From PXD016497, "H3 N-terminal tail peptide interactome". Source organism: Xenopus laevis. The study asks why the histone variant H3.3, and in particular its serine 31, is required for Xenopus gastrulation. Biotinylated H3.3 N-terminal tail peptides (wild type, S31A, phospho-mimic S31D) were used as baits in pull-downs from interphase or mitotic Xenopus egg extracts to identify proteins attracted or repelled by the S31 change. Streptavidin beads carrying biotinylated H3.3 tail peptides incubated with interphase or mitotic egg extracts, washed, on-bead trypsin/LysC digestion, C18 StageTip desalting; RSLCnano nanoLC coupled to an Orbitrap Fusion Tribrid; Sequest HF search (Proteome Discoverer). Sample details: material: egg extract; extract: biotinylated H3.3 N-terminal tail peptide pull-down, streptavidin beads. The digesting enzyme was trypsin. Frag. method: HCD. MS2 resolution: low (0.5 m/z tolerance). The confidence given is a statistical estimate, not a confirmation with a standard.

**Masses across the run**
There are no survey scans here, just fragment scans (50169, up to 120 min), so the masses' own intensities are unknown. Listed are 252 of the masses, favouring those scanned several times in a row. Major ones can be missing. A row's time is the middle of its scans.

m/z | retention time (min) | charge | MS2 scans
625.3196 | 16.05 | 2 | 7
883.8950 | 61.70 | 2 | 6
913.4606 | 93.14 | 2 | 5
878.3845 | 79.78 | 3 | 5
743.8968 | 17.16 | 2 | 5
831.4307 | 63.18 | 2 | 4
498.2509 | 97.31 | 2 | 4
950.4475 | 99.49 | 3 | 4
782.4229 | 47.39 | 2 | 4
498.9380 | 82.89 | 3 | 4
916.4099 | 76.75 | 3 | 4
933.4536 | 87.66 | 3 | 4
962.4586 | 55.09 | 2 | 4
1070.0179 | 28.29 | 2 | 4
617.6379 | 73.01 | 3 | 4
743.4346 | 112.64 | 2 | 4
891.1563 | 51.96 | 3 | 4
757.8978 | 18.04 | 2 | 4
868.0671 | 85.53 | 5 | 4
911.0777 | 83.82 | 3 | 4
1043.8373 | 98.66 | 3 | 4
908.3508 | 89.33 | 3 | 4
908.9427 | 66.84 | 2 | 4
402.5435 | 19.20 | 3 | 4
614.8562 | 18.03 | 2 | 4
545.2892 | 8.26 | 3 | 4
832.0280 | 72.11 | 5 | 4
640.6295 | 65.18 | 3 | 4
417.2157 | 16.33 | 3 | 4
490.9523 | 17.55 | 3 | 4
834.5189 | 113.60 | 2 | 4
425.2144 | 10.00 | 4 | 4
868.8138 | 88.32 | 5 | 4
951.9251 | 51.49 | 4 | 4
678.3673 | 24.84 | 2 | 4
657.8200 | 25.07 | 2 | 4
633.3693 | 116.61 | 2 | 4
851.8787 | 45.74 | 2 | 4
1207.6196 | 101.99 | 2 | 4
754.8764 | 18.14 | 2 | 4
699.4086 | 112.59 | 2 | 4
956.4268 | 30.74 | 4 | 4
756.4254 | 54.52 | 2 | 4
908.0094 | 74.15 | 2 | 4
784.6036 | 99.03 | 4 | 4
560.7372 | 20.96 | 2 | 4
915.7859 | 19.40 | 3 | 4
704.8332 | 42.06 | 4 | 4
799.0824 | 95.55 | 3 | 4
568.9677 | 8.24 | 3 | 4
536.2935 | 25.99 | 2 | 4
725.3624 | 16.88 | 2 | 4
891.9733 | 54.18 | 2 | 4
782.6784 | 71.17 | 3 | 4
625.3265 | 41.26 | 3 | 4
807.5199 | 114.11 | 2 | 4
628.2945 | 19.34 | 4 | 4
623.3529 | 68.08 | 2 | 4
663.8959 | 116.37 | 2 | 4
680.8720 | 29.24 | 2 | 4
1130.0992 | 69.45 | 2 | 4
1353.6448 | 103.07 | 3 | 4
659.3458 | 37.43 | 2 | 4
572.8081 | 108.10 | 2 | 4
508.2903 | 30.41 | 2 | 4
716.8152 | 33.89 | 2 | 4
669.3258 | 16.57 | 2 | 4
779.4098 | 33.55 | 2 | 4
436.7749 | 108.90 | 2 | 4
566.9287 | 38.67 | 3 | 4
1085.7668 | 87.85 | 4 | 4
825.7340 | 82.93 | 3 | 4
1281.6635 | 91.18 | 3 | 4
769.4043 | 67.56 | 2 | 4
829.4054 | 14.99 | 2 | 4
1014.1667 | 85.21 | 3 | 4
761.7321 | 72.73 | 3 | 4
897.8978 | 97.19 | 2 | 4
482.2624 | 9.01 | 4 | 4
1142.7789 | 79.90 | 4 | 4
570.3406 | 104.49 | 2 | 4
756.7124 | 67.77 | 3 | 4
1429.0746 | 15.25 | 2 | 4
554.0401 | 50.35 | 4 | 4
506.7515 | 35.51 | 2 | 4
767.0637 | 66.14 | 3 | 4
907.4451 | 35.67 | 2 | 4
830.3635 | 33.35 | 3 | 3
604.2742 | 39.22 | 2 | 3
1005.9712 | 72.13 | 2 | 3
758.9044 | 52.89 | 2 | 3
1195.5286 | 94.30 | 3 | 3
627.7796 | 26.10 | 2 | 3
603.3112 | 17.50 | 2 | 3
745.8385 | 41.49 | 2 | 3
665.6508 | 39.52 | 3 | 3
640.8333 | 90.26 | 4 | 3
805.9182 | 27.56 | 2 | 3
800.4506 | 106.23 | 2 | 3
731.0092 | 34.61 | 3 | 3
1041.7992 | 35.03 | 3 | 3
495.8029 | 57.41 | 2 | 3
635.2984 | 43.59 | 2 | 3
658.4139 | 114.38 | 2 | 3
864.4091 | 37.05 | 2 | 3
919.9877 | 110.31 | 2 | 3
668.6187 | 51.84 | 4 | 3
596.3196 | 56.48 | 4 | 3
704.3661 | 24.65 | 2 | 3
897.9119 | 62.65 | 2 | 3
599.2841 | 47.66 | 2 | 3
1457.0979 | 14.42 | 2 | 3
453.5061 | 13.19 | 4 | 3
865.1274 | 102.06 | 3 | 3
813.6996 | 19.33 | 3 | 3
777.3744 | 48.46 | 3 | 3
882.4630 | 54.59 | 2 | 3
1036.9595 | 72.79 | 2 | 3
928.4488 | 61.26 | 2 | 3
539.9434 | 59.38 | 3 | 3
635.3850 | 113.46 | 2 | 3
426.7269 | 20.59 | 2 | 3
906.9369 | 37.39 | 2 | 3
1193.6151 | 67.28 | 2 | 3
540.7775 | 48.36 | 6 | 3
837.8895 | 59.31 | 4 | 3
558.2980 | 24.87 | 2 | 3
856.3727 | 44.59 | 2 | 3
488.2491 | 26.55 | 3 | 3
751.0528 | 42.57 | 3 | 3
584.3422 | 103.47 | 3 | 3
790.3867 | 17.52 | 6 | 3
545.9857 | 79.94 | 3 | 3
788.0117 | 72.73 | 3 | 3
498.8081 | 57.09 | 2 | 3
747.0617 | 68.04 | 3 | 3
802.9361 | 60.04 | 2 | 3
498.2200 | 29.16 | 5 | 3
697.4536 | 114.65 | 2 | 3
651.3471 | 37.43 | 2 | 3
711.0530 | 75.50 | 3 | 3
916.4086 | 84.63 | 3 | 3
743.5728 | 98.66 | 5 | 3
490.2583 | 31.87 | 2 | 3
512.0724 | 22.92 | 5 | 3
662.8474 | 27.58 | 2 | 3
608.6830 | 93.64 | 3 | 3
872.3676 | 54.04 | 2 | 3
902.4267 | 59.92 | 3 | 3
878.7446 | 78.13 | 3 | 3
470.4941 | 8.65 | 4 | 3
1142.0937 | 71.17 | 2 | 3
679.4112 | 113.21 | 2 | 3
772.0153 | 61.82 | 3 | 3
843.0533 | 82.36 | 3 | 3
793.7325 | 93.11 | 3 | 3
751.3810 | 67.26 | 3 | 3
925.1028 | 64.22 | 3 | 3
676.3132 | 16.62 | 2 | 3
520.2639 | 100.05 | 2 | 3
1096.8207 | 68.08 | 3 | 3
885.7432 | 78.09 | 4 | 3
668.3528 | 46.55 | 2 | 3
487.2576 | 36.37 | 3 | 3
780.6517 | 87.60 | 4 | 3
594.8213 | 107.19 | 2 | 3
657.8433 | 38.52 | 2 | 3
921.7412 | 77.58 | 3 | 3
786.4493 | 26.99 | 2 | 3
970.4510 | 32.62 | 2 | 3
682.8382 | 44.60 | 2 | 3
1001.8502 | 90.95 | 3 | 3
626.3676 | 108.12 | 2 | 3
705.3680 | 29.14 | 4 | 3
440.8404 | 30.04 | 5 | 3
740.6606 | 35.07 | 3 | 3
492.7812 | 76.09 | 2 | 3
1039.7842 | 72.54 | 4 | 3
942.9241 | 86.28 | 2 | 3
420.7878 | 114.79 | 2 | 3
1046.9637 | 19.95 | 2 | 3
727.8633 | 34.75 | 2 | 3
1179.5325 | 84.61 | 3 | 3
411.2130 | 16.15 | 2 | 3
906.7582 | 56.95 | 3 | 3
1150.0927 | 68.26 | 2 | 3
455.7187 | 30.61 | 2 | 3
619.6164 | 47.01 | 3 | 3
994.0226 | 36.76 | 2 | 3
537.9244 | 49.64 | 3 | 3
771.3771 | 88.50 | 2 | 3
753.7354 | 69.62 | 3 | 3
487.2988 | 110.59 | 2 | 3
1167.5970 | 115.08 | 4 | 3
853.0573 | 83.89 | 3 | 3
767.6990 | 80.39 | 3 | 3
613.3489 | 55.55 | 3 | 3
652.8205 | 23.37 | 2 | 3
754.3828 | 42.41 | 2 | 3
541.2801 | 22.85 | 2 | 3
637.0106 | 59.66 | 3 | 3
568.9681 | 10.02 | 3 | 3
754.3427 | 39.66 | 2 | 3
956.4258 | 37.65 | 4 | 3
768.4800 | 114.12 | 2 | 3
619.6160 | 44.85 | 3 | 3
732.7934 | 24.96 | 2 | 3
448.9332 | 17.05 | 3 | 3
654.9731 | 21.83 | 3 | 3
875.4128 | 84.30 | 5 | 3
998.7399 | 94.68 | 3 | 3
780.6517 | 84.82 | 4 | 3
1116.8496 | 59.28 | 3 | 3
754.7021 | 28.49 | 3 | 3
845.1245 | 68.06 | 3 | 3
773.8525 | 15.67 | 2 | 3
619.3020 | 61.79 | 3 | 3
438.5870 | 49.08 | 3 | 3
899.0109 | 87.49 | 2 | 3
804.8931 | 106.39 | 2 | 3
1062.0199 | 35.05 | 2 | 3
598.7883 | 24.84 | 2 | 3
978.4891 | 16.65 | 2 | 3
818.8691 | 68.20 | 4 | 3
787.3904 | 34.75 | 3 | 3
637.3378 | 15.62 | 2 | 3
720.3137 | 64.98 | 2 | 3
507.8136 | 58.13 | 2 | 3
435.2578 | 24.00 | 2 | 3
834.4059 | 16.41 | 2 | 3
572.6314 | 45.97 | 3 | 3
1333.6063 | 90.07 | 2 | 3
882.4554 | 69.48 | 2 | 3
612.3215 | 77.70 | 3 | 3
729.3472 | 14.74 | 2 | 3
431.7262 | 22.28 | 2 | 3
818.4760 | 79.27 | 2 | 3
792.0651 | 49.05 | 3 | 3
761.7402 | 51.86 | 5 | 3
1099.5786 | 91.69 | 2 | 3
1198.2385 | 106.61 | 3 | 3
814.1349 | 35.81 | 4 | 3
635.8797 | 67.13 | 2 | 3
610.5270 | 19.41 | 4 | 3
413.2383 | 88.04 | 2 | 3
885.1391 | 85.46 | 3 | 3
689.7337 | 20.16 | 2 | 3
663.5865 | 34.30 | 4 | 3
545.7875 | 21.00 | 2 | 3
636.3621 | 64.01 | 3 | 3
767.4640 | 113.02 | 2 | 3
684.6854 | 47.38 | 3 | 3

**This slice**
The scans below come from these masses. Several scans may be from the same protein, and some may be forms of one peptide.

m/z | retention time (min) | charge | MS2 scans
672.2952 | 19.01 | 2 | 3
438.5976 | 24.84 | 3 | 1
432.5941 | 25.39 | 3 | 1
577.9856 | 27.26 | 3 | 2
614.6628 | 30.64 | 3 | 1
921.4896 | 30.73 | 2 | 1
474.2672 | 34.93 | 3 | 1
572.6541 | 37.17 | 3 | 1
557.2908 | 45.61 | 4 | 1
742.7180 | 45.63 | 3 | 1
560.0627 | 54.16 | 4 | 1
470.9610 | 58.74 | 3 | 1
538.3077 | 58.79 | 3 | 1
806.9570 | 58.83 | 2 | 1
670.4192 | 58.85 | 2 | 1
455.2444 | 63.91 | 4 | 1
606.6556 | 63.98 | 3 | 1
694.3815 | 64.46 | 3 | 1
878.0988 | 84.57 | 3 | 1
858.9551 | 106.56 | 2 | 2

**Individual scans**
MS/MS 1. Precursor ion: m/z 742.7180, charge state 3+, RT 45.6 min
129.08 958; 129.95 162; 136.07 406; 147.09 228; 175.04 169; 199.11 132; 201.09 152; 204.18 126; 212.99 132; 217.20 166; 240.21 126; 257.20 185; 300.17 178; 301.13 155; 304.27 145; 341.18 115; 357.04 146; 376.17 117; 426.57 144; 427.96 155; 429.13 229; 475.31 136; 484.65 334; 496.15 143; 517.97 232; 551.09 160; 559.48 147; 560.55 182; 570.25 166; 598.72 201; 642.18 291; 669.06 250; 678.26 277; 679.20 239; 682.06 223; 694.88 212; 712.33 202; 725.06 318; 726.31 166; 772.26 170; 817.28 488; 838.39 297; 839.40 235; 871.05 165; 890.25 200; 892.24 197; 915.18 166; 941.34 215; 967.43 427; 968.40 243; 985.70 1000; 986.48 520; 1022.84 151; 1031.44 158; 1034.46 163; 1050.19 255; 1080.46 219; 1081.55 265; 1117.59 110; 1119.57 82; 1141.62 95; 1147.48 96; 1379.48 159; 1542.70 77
Peptide call: KKPDSQYGELIESYIRDGK
Match probability: 0.99
Lower-ranked matches: nothing close
Protein: UMP-CMP kinase (cmpk1, Q7ZX23)
Interpreted peaks:
m/z 129.08: y_1-H2O or b_2++
m/z 136.07: imm Y
m/z 147.09: y_1
m/z 204.18: y_2
m/z 240.21: b_2-NH3
m/z 257.20: b_2
m/z 376.17: y_6++
m/z 475.31: y_4
m/z 484.65: y_8++
m/z 570.25: y_5-H2O
m/z 694.88: b_12++
m/z 772.26: y_13++
m/z 838.39: y_7
m/z 967.43: y_8
m/z 968.40: y_8 isotope
m/z 985.70: y_17++
m/z 1031.44: b_18-H2O++
m/z 1080.46: y_9
m/z 1379.48: y_12
m/z 1542.70: y_13

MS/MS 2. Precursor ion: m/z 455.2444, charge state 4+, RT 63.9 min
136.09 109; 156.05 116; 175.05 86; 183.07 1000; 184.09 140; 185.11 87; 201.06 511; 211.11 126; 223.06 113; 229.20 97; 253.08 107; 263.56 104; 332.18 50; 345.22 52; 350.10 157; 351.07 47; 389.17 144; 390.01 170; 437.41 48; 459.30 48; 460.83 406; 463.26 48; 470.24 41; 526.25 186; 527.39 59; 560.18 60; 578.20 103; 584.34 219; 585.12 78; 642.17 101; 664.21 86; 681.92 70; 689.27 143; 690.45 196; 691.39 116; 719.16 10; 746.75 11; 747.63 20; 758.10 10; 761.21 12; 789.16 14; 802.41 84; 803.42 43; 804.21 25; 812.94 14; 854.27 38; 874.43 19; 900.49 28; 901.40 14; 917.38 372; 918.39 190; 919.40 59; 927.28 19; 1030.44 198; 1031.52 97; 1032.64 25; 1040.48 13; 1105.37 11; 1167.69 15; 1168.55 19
Peptide call: EVPIPDHIDIYHLTR
Match probability: 0.99
Lower-ranked matches: nothing close
Protein: ATP-binding cassette sub-family F member 2 (abcf2.S, A0A8J0SYL0)
Interpreted peaks:
m/z 136.09: imm Y
m/z 175.05: y_1
m/z 201.06: a_2
m/z 263.56: y_4++
m/z 345.22: y_5++
m/z 389.17: y_3
m/z 390.01: y_9+++
m/z 459.30: y_7++
m/z 460.83: y_11+++
m/z 526.25: y_4
m/z 527.39: y_4 isotope
m/z 584.34: y_9++
m/z 642.17: y_10++
m/z 689.27: y_5
m/z 690.45: y_11++
m/z 802.41: y_6
m/z 803.42: y_6 isotope
m/z 901.40: b_8
m/z 917.38: y_7
m/z 918.39: y_7 isotope
m/z 1030.44: y_8
m/z 1031.52: y_8 isotope

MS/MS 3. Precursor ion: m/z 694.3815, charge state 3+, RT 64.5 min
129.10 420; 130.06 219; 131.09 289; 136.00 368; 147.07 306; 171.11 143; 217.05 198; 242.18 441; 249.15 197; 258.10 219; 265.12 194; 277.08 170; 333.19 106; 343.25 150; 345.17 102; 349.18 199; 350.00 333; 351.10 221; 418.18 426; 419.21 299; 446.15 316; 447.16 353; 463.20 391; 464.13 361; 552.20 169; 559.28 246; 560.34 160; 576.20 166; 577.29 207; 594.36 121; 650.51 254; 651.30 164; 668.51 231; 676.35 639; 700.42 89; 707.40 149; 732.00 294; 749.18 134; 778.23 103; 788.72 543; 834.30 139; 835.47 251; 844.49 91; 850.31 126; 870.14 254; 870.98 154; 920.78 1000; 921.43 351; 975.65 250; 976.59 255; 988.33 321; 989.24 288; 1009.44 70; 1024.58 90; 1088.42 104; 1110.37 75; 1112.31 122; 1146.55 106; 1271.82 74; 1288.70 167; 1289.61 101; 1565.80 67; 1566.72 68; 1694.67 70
Peptide call: IQTYLQSTRPIIDLYEK
Match probability: 0.99
Lower-ranked matches: nothing close
Protein: UMP-CMP kinase (cmpk1, Q7ZX23)
Interpreted peaks:
m/z 129.10: y_1-H2O
m/z 136.00: imm Y
m/z 147.07: y_1
m/z 242.18: b_2
m/z 258.10: y_2-H2O
m/z 343.25: b_3
m/z 447.16: y_7++
m/z 552.20: y_4
m/z 732.00: y_12++
m/z 788.72: y_13++
m/z 834.30: b_7
m/z 870.14: y_14++
m/z 920.78: y_15++
m/z 975.65: y_16-H2O++
m/z 1146.55: y_9

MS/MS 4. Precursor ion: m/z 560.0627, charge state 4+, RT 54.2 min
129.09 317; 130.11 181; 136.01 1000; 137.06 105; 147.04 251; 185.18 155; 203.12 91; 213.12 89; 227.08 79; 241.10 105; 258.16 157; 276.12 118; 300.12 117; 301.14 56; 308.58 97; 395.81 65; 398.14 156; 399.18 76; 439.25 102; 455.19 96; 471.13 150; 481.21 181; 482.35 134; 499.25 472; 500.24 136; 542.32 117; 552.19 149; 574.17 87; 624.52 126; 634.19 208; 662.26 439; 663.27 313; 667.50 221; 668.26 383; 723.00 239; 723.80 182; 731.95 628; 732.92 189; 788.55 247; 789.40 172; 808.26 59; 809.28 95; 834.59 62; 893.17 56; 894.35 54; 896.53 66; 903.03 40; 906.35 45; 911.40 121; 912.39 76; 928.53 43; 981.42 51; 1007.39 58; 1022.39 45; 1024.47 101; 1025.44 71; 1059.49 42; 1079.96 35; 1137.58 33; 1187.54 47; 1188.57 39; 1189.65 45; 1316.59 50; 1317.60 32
Relative to scan 3, the neutral mass is about 156.10 Da heavier. Recurring here: that scan's y_1, y_4, y_12++ and y_13++. Moved by the same mass: that scan's b_2 to 398.14 (b_3 here), b_3 to 499.25 (b_4 here).
Peptide call: RIQTYLQSTRPIIDLYEK
Match probability: 0.99
Lower-ranked matches: nothing close
Protein: UMP-CMP kinase (cmpk1, Q7ZX23)
Interpreted peaks:
m/z 129.09: a_1 or y_1-H2O
m/z 136.01: imm Y
m/z 147.04: y_1
m/z 258.16: y_2-H2O
m/z 276.12: y_2
m/z 398.14: b_3
m/z 439.25: y_3
m/z 481.21: b_4-H2O
m/z 499.25: b_4
m/z 500.24: b_4 isotope
m/z 552.19: y_4
m/z 624.52: y_10++ or b_10++
m/z 662.26: b_5
m/z 668.26: y_11++
m/z 723.00: y_12-H2O++
m/z 731.95: y_12++
m/z 788.55: y_13++
m/z 834.59: b_14-H2O++
m/z 911.40: y_15-H2O++
m/z 981.42: b_16++
m/z 1316.59: y_11-H2O

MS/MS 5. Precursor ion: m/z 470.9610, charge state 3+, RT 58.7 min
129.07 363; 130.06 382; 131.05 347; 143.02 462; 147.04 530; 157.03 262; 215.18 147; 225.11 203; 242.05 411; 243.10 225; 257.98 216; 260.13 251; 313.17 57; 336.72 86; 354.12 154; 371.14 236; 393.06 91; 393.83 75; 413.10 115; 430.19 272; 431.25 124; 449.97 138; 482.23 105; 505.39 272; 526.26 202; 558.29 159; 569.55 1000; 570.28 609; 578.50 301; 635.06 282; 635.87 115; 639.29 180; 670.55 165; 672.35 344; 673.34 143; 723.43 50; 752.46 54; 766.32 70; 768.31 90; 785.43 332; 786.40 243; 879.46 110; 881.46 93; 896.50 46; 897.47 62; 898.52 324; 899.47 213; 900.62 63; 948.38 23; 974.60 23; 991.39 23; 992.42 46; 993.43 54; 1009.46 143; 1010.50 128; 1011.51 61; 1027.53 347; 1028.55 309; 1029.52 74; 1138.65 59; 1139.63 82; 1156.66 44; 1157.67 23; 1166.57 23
Peptide call: AALQELLNKGLIK
Match probability: 0.99
Lower-ranked matches: nothing close
Protein: 40S ribosomal protein S25 (rps25.L, A0A8J0T8P6)
Interpreted peaks:
m/z 129.07: y_1-H2O
m/z 143.02: b_2
m/z 147.04: y_1
m/z 225.11: y_6+++
m/z 242.05: y_2-H2O
m/z 260.13: y_2
m/z 336.72: y_6++
m/z 393.06: y_7++
m/z 413.10: y_4-NH3
m/z 430.19: y_4
m/z 449.97: y_8++
m/z 482.23: b_9-H2O++
m/z 505.39: y_9-H2O++
m/z 558.29: y_5
m/z 578.50: y_10++
m/z 635.06: y_11++
m/z 670.55: y_12++
m/z 672.35: y_6
m/z 673.34: y_6 isotope
m/z 785.43: y_7
m/z 881.46: y_8-NH3
m/z 898.52: y_8
m/z 899.47: y_8 isotope
m/z 1027.53: y_9
m/z 1138.65: y_10-NH3

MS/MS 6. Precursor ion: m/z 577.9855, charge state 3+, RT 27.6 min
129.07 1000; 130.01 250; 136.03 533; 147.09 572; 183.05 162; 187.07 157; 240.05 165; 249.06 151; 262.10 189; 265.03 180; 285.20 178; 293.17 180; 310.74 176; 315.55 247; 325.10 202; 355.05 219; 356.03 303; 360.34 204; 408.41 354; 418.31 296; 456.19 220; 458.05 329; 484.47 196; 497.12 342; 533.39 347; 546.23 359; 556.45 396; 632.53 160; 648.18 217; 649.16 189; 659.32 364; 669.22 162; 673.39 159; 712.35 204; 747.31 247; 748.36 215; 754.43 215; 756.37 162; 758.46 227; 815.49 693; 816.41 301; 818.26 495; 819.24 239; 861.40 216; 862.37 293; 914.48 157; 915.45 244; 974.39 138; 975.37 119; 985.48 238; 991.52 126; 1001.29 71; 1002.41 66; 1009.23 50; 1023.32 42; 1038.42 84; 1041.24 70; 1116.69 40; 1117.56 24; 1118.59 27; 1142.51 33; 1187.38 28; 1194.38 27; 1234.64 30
Peptide call: DM[Oxidation]RQTVAVGVIKGVDK
Match probability: 0.99
Lower-ranked matches: nothing close
Protein: Elongation factor 1-alpha, oocyte form (P17508) (or a close relative)
Interpreted peaks:
m/z 129.07: y_1-H2O
m/z 147.09: y_1
m/z 262.10: y_2
m/z 408.41: y_8++
m/z 418.31: y_4
m/z 458.05: y_9++ or b_13+++
m/z 546.23: y_5
m/z 648.18: b_5
m/z 659.32: y_6
m/z 747.31: b_6
m/z 758.46: y_7
m/z 815.49: y_8
m/z 816.41: y_8 isotope
m/z 818.26: b_7
m/z 819.24: b_7 isotope
m/z 914.48: y_9
m/z 974.39: b_9
m/z 985.48: y_10

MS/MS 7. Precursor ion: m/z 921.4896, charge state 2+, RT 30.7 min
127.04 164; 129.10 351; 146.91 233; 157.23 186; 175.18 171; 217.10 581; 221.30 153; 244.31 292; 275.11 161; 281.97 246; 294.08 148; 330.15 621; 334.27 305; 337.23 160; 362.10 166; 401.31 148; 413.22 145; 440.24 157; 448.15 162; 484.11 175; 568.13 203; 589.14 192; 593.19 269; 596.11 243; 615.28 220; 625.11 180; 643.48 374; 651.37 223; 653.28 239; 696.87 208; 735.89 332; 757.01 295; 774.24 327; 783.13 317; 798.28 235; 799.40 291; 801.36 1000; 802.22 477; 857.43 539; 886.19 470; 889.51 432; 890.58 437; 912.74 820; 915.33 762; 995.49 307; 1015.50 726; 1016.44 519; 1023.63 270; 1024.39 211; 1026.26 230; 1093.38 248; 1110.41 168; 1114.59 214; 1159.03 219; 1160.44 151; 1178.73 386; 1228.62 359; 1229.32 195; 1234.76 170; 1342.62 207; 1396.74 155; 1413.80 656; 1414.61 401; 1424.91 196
Peptide call: SELVANNVTLPSGEQRK
Match probability: 0.99
Lower-ranked matches: nothing close
Protein: Lamina associated protein 2-beta isoform (tmpo.L, O73766)
Interpreted peaks:
m/z 129.10: y_1-H2O
m/z 217.10: b_2
m/z 330.15: b_3
m/z 401.31: a_4
m/z 413.22: y_3-H2O
m/z 615.28: y_11++
m/z 757.01: y_14++
m/z 799.40: a_8
m/z 801.36: y_7
m/z 802.22: y_7 isotope
m/z 912.74: p-H2O++
m/z 1015.50: y_9
m/z 1016.44: y_9 isotope
m/z 1114.59: y_10
m/z 1228.62: y_11
m/z 1342.62: y_12
m/z 1396.74: y_13-NH3
m/z 1413.80: y_13
m/z 1414.61: y_13 isotope

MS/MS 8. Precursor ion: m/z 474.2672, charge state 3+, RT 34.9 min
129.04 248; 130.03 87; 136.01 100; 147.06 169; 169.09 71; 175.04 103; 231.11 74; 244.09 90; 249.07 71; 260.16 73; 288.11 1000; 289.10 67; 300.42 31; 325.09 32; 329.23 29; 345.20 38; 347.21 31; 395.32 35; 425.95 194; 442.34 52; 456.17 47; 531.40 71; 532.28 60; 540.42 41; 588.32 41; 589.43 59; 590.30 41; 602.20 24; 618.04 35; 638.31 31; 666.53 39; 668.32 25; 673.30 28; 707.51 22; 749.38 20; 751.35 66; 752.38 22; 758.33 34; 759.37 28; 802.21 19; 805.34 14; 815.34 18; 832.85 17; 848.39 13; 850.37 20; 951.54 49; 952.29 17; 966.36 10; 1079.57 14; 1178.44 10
Peptide call: SGPVQTVYKELAK at M+1
Match probability: 0.99
Lower-ranked matches: nothing close
Protein: Lamina associated protein 2-beta isoform (tmpo.L, O73766)
Interpreted peaks:
m/z 129.04: y_1-H2O
m/z 136.01: imm Y
m/z 147.06: y_1
m/z 425.95: y_7++
m/z 442.34: y_4-H2O
m/z 531.40: y_9-H2O++
m/z 540.42: y_9++
m/z 588.32: y_5
m/z 638.31: y_11++
m/z 751.35: y_6
m/z 752.38: y_6 isotope
m/z 850.37: y_7
m/z 951.54: y_8
m/z 1079.57: y_9

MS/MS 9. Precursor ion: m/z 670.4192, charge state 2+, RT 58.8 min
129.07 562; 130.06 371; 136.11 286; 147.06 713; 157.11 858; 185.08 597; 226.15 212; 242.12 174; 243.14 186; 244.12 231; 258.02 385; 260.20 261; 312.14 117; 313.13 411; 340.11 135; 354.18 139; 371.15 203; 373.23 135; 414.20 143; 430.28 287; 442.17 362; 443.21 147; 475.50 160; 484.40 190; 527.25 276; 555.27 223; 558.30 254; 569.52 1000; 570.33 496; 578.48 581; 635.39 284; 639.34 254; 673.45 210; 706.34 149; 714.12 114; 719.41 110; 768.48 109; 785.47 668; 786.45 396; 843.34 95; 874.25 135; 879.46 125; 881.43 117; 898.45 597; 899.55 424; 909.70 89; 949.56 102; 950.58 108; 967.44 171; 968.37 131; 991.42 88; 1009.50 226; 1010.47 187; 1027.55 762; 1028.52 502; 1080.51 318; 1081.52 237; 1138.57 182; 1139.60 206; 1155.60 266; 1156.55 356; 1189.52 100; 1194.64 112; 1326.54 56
Against scan 5, the neutral mass is about 71.04 Da lighter. Recurring here: scan 5's y_2, y_4, y_5, y_7, y_8, y_9, y_10++ and y_11++.
Peptide call: ALQELLNKGLIK
Match probability: 0.99
Lower-ranked matches: nothing close
Protein: 40S ribosomal protein S25 (rps25.L, A0A8J0T8P6)
Interpreted peaks:
m/z 129.07: y_1-H2O
m/z 147.06: y_1
m/z 157.11: a_2
m/z 185.08: b_2
m/z 242.12: y_2-H2O
m/z 243.14: y_2-NH3
m/z 260.20: y_2
m/z 313.13: b_3
m/z 373.23: y_3
m/z 414.20: a_4
m/z 430.28: y_4
m/z 442.17: b_4
m/z 443.21: b_4 isotope
m/z 484.40: b_9++
m/z 527.25: a_5
m/z 555.27: b_5
m/z 558.30: y_5
m/z 578.48: y_10++
m/z 635.39: y_11++
m/z 768.48: y_7-NH3
m/z 785.47: y_7
m/z 786.45: y_7 isotope
m/z 898.45: y_8
m/z 899.55: y_8 isotope
m/z 949.56: b_9-H2O
m/z 967.44: b_9
m/z 968.37: b_9 isotope
m/z 1027.55: y_9
m/z 1028.52: y_9 isotope
m/z 1080.51: b_10
m/z 1081.52: b_10 isotope
m/z 1155.60: y_10

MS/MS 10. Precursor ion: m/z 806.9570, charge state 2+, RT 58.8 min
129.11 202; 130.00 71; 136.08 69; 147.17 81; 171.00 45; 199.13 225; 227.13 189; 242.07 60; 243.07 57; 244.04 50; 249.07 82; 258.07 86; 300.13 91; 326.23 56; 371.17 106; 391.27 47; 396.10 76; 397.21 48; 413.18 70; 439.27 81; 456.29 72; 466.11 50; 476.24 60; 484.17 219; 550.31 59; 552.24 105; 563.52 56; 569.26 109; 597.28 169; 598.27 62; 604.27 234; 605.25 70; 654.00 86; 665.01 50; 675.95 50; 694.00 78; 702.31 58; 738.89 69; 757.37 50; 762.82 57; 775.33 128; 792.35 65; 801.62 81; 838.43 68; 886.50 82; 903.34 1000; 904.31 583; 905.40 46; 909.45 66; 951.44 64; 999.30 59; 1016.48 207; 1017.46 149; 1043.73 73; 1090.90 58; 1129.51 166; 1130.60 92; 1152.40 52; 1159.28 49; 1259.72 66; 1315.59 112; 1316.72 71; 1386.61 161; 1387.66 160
Peptide call: LLAGELLPSDGMIRK
Match probability: 0.99
Lower-ranked matches: nothing close
Protein: ATP-binding cassette sub-family F member 2 (abcf2.S, A0A8J0SYL0)
Interpreted peaks:
m/z 147.17: y_1
m/z 199.13: a_2
m/z 227.13: b_2
m/z 456.29: a_5
m/z 466.11: b_5-H2O
m/z 484.17: b_5
m/z 569.26: a_6
m/z 597.28: b_6
m/z 598.27: b_6 isotope
m/z 604.27: y_5
m/z 605.25: y_5 isotope
m/z 694.00: y_13++
m/z 702.31: y_6-NH3
m/z 903.34: y_8
m/z 904.31: y_8 isotope
m/z 1016.48: y_9
m/z 1017.46: y_9 isotope
m/z 1129.51: y_10
m/z 1130.60: y_10 isotope
m/z 1315.59: y_12
m/z 1316.72: y_12 isotope
m/z 1386.61: y_13
m/z 1387.66: y_13 isotope

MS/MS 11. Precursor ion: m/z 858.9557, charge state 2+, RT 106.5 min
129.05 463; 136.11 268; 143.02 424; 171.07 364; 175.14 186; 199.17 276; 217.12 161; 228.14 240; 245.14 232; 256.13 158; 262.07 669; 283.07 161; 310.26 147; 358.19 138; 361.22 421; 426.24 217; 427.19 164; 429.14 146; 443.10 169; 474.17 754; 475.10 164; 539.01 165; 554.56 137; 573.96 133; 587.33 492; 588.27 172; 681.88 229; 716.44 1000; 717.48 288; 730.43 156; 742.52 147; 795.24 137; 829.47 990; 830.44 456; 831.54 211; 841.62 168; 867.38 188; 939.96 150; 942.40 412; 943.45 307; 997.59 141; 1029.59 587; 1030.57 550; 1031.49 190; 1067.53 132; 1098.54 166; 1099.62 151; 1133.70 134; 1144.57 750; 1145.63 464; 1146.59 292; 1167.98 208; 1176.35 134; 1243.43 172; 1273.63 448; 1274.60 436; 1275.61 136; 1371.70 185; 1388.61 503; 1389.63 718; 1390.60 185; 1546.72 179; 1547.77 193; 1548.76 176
Peptide call: GLGTDEDSLIEILVSR
Match probability: 0.99
Lower-ranked matches: nothing close
Protein: a variant or close relative of Annexin (anxa1.L, A0A8J0TTD3)
Interpreted peaks:
m/z 143.02: a_2
m/z 171.07: b_2
m/z 175.14: y_1
m/z 228.14: b_3
m/z 245.14: y_2-NH3
m/z 262.07: y_2
m/z 361.22: y_3
m/z 426.24: b_5-H2O
m/z 474.17: y_4
m/z 475.10: y_4 isotope
m/z 587.33: y_5
m/z 588.27: y_5 isotope
m/z 716.44: y_6
m/z 717.48: y_6 isotope
m/z 829.47: y_7
m/z 830.44: y_7 isotope
m/z 942.40: y_8
m/z 943.45: y_8 isotope
m/z 1029.59: y_9
m/z 1144.57: y_10
m/z 1145.63: y_10 isotope
m/z 1243.43: b_12
m/z 1273.63: y_11
m/z 1274.60: y_11 isotope
m/z 1371.70: y_12-NH3
m/z 1388.61: y_12
m/z 1546.72: y_14
m/z 1547.77: y_14 isotope

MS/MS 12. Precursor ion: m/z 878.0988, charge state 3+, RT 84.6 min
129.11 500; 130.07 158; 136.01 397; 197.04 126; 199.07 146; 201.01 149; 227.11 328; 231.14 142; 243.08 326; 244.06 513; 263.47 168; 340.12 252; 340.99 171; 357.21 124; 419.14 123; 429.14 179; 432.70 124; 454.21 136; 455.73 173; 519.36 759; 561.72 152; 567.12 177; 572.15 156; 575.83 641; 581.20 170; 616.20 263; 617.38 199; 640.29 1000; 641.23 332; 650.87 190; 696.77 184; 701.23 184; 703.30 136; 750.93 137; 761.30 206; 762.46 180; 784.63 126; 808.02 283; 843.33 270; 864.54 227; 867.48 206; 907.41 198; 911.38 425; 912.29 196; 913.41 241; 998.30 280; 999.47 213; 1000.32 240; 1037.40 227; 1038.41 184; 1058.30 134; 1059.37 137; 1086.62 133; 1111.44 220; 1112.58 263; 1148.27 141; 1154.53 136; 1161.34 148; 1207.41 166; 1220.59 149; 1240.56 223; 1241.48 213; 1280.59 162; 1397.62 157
Peptide call: YHQHLTEQLELELSPLEYMMK
Match probability: 0.99
Lower-ranked matches: nothing close
Protein: ATP-binding cassette sub-family F member 2 (abcf2.S, A0A8J0SYL0)
Interpreted peaks:
m/z 129.11: y_1-H2O
m/z 136.01: imm Y
m/z 340.12: b_5++
m/z 429.14: b_3
m/z 519.36: b_8++
m/z 572.15: y_4
m/z 575.83: b_9++
m/z 640.29: b_10++
m/z 696.77: b_11++
m/z 701.23: y_5
m/z 761.30: b_12++
m/z 911.38: y_7
m/z 912.29: y_7 isotope
m/z 998.30: y_8
m/z 999.47: y_8 isotope
m/z 1037.40: b_8
m/z 1038.41: b_8 isotope
m/z 1111.44: y_9
m/z 1112.58: b_18++
m/z 1240.56: y_10
m/z 1241.48: y_10 isotope

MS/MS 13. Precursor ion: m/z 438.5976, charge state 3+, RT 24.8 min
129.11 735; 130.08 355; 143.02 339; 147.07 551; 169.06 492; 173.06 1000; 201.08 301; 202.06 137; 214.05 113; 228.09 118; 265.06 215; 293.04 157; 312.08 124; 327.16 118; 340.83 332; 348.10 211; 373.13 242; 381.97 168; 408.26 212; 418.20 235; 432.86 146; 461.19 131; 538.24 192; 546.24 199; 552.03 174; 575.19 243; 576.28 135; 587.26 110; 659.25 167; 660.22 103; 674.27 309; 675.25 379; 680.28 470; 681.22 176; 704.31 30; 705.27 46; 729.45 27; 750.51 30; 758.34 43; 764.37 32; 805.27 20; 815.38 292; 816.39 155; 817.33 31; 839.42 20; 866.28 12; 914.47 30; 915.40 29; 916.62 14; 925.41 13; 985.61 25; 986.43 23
Compared with scan 6, this peptide measures about 418.16 Da lighter. The peaks in common include that scan's y_4, y_5, y_6, y_7, y_8, y_8++, y_9 and y_10.
Peptide call: QTVAVGVIKGVDK
Match probability: 0.99
Lower-ranked matches: nothing close
Protein: Elongation factor 1-alpha, oocyte form (P17508) (or a close relative)
Interpreted peaks:
m/z 129.11: y_1-H2O
m/z 147.07: y_1
m/z 312.08: b_3-NH3
m/z 408.26: y_8++
m/z 418.20: y_4
m/z 432.86: p-H2O+++
m/z 538.24: b_6-H2O
m/z 546.24: y_5
m/z 575.19: b_12-H2O++
m/z 659.25: y_6
m/z 750.51: b_8-H2O
m/z 758.34: y_7
m/z 815.38: y_8
m/z 816.39: y_8 isotope
m/z 914.47: y_9
m/z 985.61: y_10

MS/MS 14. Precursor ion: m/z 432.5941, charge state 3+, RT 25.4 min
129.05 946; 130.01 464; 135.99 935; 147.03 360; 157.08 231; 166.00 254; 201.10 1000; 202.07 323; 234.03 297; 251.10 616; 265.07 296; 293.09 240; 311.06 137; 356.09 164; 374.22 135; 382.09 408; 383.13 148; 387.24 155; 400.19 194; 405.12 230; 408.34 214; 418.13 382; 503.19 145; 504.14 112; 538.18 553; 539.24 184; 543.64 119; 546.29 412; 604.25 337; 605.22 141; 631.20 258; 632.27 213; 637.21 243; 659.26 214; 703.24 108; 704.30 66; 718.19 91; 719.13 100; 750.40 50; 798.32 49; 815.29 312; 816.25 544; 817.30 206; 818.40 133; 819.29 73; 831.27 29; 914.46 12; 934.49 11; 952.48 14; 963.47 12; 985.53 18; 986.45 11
Relative to scan 13, the neutral mass is about 18.01 Da lighter. Recurring here: scan 13's y_1, y_4, y_5, y_6, y_8, y_8++, y_9 and y_10.
Peptide call: QT[Dehydrated]VAVGVIKGVDK
Match probability: 0.80
Lower-ranked matches: nothing close
Protein: Elongation factor 1-alpha, oocyte form (P17508) (or a close relative), if the peptide is right
Interpreted peaks:
m/z 129.05: y_1-H2O
m/z 147.03: y_1
m/z 293.09: b_3-H2O
m/z 311.06: b_3
m/z 382.09: b_4
m/z 383.13: b_4 isotope
m/z 408.34: y_8++
m/z 418.13: y_4
m/z 538.18: b_6
m/z 539.24: b_6 isotope
m/z 546.29: y_5
m/z 637.21: b_7
m/z 659.26: y_6
m/z 750.40: b_8
m/z 798.32: y_8-NH3
m/z 815.29: y_8
m/z 914.46: y_9
m/z 985.53: y_10
m/z 986.45: y_10 isotope

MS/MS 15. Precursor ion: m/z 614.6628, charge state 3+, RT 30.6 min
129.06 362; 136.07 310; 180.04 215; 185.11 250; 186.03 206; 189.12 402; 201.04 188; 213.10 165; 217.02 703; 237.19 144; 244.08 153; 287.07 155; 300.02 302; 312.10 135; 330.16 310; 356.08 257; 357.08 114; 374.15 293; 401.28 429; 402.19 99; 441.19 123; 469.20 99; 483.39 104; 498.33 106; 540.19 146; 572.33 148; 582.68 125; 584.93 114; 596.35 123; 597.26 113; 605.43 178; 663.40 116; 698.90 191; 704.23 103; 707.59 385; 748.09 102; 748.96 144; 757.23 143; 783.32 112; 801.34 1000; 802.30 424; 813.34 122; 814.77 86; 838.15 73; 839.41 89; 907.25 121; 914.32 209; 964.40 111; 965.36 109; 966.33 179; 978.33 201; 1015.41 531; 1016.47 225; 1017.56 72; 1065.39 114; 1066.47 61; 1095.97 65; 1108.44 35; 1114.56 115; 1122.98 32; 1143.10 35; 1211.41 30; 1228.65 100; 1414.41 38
The same neutral mass as scan 7, at another charge and at about the same time. Shared peaks include that scan's b_2, b_3, y_7, y_9, y_10, y_11 and y_14++.
Peptide call: SELVANNVTLPSGEQRK
Match probability: 0.99
Lower-ranked matches: nothing close
Protein: Lamina associated protein 2-beta isoform (tmpo.L, O73766)
Interpreted peaks:
m/z 129.06: y_1-H2O
m/z 189.12: a_2
m/z 217.02: b_2
m/z 312.10: b_3-H2O
m/z 330.16: b_3
m/z 401.28: y_7++
m/z 596.35: b_6-H2O
m/z 704.23: y_6
m/z 707.59: y_13++
m/z 757.23: y_14++
m/z 783.32: y_7-H2O
m/z 801.34: y_7
m/z 802.30: y_7 isotope
m/z 813.34: y_15++
m/z 839.41: b_16-H2O++
m/z 914.32: y_8
m/z 1015.41: y_9
m/z 1016.47: y_9 isotope
m/z 1114.56: y_10
m/z 1228.65: y_11

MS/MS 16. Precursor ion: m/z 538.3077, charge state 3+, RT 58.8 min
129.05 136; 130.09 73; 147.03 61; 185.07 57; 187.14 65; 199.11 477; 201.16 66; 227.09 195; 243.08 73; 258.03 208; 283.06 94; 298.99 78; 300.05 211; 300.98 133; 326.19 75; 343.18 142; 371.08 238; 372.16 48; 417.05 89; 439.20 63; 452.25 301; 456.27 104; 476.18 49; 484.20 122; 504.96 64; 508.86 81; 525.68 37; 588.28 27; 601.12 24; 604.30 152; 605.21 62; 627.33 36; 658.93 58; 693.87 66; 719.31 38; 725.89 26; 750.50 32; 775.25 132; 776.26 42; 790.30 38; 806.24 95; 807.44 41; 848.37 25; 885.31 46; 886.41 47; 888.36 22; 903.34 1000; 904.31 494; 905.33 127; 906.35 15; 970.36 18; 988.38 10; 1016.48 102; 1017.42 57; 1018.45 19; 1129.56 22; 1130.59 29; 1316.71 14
The same neutral mass as scan 10, at another charge and at about the same time. Recurring here: scan 10's b_2, b_5, y_1, y_5, y_8, y_9, y_10 and y_13++.
Peptide call: LLAGELLPSDGMIRK
Match probability: 0.99
Lower-ranked matches: nothing close
Protein: ATP-binding cassette sub-family F member 2 (abcf2.S, A0A8J0SYL0)
Interpreted peaks:
m/z 129.05: y_1-H2O
m/z 147.03: y_1
m/z 199.11: a_2
m/z 227.09: b_2
m/z 452.25: y_8++
m/z 456.27: a_5
m/z 484.20: b_5
m/z 508.86: y_9++
m/z 604.30: y_5
m/z 605.21: y_5 isotope
m/z 693.87: y_13++
m/z 719.31: y_6
m/z 750.50: y_14++
m/z 806.24: y_7
m/z 807.44: b_8
m/z 886.41: y_8-NH3
m/z 903.34: y_8
m/z 904.31: y_8 isotope
m/z 1016.48: y_9
m/z 1017.42: y_9 isotope
m/z 1129.56: y_10

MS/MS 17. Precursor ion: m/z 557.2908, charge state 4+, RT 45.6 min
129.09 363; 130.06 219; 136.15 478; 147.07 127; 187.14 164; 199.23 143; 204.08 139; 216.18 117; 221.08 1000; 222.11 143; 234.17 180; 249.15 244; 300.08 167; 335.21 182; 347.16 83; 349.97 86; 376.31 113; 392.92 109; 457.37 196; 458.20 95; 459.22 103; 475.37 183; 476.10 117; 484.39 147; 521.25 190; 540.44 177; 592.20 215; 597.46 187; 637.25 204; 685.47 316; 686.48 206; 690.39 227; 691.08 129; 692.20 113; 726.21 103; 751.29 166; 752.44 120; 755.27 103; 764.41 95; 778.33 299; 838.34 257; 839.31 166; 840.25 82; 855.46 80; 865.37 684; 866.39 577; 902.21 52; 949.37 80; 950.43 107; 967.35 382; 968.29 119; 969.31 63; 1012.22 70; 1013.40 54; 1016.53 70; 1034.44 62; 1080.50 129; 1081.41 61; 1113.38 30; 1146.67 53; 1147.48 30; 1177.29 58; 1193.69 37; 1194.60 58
The same neutral mass as scan 1, at another charge and at about the same time. Shared peaks include that scan's y_1, y_2, y_4, y_6++, y_7, y_8, y_8++ and y_9.
Peptide call: KKPDSQYGELIESYIRDGK
Match probability: 0.99
Lower-ranked matches: nothing close
Protein: UMP-CMP kinase (cmpk1, Q7ZX23)
Interpreted peaks:
m/z 129.09: b_2++ or y_1-H2O
m/z 136.15: imm Y
m/z 147.07: y_1
m/z 204.08: y_2
m/z 376.31: y_6++
m/z 475.37: y_4
m/z 484.39: y_8++
m/z 597.46: y_10++
m/z 690.39: y_12++
m/z 751.29: y_6
m/z 838.34: y_7
m/z 839.31: y_7 isotope
m/z 949.37: y_8-H2O
m/z 950.43: y_8-NH3
m/z 967.35: y_8
m/z 968.29: y_8 isotope
m/z 1012.22: b_17++
m/z 1016.53: b_9-NH3
m/z 1080.50: y_9
m/z 1081.41: y_9 isotope
m/z 1146.67: b_10
m/z 1147.48: b_10 isotope
m/z 1193.69: y_10

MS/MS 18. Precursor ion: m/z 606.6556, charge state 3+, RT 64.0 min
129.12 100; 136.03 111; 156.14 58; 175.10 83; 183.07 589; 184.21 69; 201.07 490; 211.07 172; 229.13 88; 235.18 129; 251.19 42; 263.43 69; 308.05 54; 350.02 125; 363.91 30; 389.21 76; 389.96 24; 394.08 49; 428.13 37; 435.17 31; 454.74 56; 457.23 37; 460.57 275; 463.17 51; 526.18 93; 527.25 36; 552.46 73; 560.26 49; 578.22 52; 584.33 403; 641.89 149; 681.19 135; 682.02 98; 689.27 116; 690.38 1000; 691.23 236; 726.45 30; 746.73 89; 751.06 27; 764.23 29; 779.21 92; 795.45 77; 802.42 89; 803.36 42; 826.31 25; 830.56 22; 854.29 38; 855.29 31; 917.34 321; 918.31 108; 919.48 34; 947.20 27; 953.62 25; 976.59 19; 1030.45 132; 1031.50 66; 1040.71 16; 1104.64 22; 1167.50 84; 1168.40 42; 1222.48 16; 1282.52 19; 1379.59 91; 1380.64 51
Same neutral mass as scan 2, in a different charge state and at about the same time. Recurring here: that scan's y_5, y_6, y_7, y_8, y_9++, y_10++, y_11++ and y_11+++.
Peptide call: EVPIPDHIDIYHLTR
Match probability: 0.99
Lower-ranked matches: nothing close
Protein: ATP-binding cassette sub-family F member 2 (abcf2.S, A0A8J0SYL0)
Interpreted peaks:
m/z 136.03: imm Y
m/z 175.10: y_1
m/z 201.07: a_2
m/z 211.07: b_2-H2O
m/z 229.13: b_2
m/z 308.05: b_3-H2O
m/z 389.21: y_3
m/z 460.57: y_11+++
m/z 526.18: y_4
m/z 527.25: y_4 isotope
m/z 584.33: y_9++
m/z 641.89: y_10++
m/z 681.19: y_11-H2O++
m/z 689.27: y_5
m/z 690.38: y_11++
m/z 746.73: y_12++
m/z 795.45: y_13++
m/z 802.42: y_6
m/z 803.36: y_6 isotope
m/z 917.34: y_7
m/z 918.31: y_7 isotope
m/z 1030.45: y_8
m/z 1031.50: y_8 isotope
m/z 1167.50: y_9
m/z 1168.40: y_9 isotope
m/z 1282.52: y_10
m/z 1379.59: y_11
m/z 1380.64: y_11 isotope

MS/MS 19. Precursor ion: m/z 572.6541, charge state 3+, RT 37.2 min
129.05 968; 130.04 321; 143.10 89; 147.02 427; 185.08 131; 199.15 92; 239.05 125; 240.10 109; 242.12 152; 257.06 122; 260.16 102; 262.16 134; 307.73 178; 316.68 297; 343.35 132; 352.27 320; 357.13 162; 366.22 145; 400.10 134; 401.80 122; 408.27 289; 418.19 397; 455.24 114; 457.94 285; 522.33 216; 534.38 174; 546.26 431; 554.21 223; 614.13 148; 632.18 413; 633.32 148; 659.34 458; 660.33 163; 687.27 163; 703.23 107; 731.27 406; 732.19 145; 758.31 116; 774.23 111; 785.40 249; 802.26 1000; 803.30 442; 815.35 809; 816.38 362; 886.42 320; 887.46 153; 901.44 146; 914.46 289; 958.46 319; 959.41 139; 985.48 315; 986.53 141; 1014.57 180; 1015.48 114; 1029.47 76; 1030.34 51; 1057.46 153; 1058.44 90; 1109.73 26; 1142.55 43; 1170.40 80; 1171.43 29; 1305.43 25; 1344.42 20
Against scan 6, the neutral mass is about 15.99 Da lighter. Shared peaks include scan 6's y_4, y_5, y_6, y_7, y_8, y_8++, y_9 and y_10. Moved by the same mass: that scan's b_5 to 632.18, b_6 to 731.27, b_7 to 802.26, b_9 to 958.46.
Peptide call: DMRQTVAVGVIKGVDK
Match probability: 0.99
Lower-ranked matches: nothing close
Protein: Elongation factor 1-alpha, oocyte form (P17508) (or a close relative)
Interpreted peaks:
m/z 129.05: y_1-H2O
m/z 147.02: y_1
m/z 262.16: y_2
m/z 316.68: b_5++
m/z 366.22: b_6++
m/z 400.10: y_4-H2O
m/z 401.80: b_7++
m/z 408.27: y_8++
m/z 418.19: y_4
m/z 457.94: y_9++
m/z 546.26: y_5
m/z 614.13: b_5-H2O
m/z 632.18: b_5
m/z 633.32: b_5 isotope
m/z 659.34: y_6
m/z 660.33: y_6 isotope
m/z 703.23: a_6
m/z 731.27: b_6
m/z 732.19: b_6 isotope
m/z 758.31: y_7
m/z 785.40: b_15++
m/z 802.26: b_7
m/z 803.30: b_7 isotope
m/z 815.35: y_8
m/z 816.38: y_8 isotope
m/z 901.44: b_8
m/z 914.46: y_9
m/z 958.46: b_9
m/z 959.41: b_9 isotope
m/z 985.48: y_10
m/z 986.53: y_10 isotope
m/z 1029.47: a_10
m/z 1057.46: b_10
m/z 1058.44: b_10 isotope
m/z 1142.55: a_11

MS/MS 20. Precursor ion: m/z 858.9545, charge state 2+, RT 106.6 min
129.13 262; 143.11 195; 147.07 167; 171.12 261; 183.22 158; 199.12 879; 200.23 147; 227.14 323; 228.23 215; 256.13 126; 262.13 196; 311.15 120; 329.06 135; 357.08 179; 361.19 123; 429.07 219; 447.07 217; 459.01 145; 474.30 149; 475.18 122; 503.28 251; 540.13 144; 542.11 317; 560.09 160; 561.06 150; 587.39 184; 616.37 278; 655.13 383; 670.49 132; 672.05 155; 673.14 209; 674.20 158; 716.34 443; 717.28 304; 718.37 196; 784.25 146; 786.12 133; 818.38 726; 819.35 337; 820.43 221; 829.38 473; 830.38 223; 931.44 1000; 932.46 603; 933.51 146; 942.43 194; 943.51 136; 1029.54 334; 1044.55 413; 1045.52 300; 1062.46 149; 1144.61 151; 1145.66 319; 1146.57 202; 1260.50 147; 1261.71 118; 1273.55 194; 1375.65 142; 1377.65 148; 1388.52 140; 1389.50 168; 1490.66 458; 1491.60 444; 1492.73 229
The same precursor as scan 11 and at about the same time. Recurring here: that scan's y_5, y_6, y_7, y_8, y_9, y_10, y_11 and y_12.
Peptide call: GLGTDEDSLIEILVSR
Match probability: 0.99
Lower-ranked matches: nothing close
Protein: a variant or close relative of Annexin (anxa1.L, A0A8J0TTD3)
Interpreted peaks:
m/z 143.11: a_2
m/z 171.12: b_2
m/z 262.13: y_2
m/z 311.15: b_4-H2O
m/z 329.06: b_4
m/z 361.19: y_3
m/z 474.30: y_4
m/z 587.39: y_5
m/z 716.34: y_6
m/z 829.38: y_7
m/z 830.38: y_7 isotope
m/z 942.43: y_8
m/z 943.51: y_8 isotope
m/z 1029.54: y_9
m/z 1144.61: y_10
m/z 1273.55: y_11
m/z 1388.52: y_12

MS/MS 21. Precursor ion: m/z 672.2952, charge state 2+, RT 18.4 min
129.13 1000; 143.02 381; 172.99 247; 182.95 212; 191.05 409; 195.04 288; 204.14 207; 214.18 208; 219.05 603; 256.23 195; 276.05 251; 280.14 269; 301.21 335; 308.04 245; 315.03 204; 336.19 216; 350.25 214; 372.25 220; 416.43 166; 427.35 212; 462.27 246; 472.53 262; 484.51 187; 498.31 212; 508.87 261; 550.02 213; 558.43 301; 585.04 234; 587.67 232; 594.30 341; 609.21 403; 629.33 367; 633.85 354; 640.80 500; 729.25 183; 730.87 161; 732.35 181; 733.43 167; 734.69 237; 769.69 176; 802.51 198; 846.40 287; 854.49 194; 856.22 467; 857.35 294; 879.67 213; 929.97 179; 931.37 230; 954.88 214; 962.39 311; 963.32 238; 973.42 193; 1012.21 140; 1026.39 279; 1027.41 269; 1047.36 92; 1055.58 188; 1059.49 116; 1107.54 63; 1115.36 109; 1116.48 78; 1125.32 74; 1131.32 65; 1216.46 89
Peptide call: unknown

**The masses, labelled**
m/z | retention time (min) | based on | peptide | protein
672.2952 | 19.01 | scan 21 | unknown | -
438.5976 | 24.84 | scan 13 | QTVAVGVIKGVDK | Elongation factor 1-alpha, oocyte form (P17508) (or a close relative)
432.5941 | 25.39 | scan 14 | QT[Dehydrated]VAVGVIKGVDK (uncertain) | Elongation factor 1-alpha, oocyte form (P17508) (or a close relative), if the peptide is right
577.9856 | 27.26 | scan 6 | DM[Oxidation]RQTVAVGVIKGVDK | Elongation factor 1-alpha, oocyte form (P17508) (or a close relative)
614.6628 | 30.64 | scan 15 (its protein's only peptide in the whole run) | SELVANNVTLPSGEQRK | tmpo.L (rests on one peptide)
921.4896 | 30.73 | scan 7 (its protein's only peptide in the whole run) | SELVANNVTLPSGEQRK | tmpo.L (rests on one peptide)
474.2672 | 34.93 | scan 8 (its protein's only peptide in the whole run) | SGPVQTVYKELAK at M+1 | tmpo.L (rests on one peptide)
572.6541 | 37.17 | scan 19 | DMRQTVAVGVIKGVDK | Elongation factor 1-alpha, oocyte form (P17508) (or a close relative)
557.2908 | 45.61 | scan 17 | KKPDSQYGELIESYIRDGK | cmpk1
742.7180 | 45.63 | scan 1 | KKPDSQYGELIESYIRDGK | cmpk1
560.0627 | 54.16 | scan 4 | RIQTYLQSTRPIIDLYEK | cmpk1
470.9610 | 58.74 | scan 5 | AALQELLNKGLIK | rps25.L
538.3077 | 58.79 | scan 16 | LLAGELLPSDGMIRK | abcf2.S
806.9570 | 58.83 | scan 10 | LLAGELLPSDGMIRK | abcf2.S
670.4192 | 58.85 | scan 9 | ALQELLNKGLIK | rps25.L
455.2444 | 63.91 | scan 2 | EVPIPDHIDIYHLTR | abcf2.S
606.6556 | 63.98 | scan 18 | EVPIPDHIDIYHLTR | abcf2.S
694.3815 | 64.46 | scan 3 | IQTYLQSTRPIIDLYEK | cmpk1
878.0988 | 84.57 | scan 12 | YHQHLTEQLELELSPLEYMMK | abcf2.S
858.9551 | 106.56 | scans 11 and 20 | GLGTDEDSLIEILVSR | a variant or close relative of anxa1.L

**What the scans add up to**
- Scans 1, 3, 4 and 17: 3 peptides of UMP-CMP kinase (cmpk1, Q7ZX23). These scans cover residues 43-61 and 151-168 of its 193 residues.
- Scans 2, 10, 12, 16 and 18: 3 peptides of ATP-binding cassette sub-family F member 2 (abcf2.S, A0A8J0SYL0). These scans cover residues 130-144, 437-451 and 460-480 of its 614 residues.
- Scans 5 and 9: 2 peptides of 40S ribosomal protein S25 (rps25.L, A0A8J0T8P6). These scans cover residues 123-135 of its 162 residues.
- Scans 6, 13 and 19: 2 peptides of Elongation factor 1-alpha, oocyte form (P17508). These scans cover residues 428-443 of its 461 residues. Each could also come from a close relative. Scan 14 may belong here too.
- Scans 7, 8 and 15: 2 peptides of Lamina associated protein 2-beta isoform (tmpo.L, O73766). These scans cover residues 18-34 and 254-266 of its 557 residues.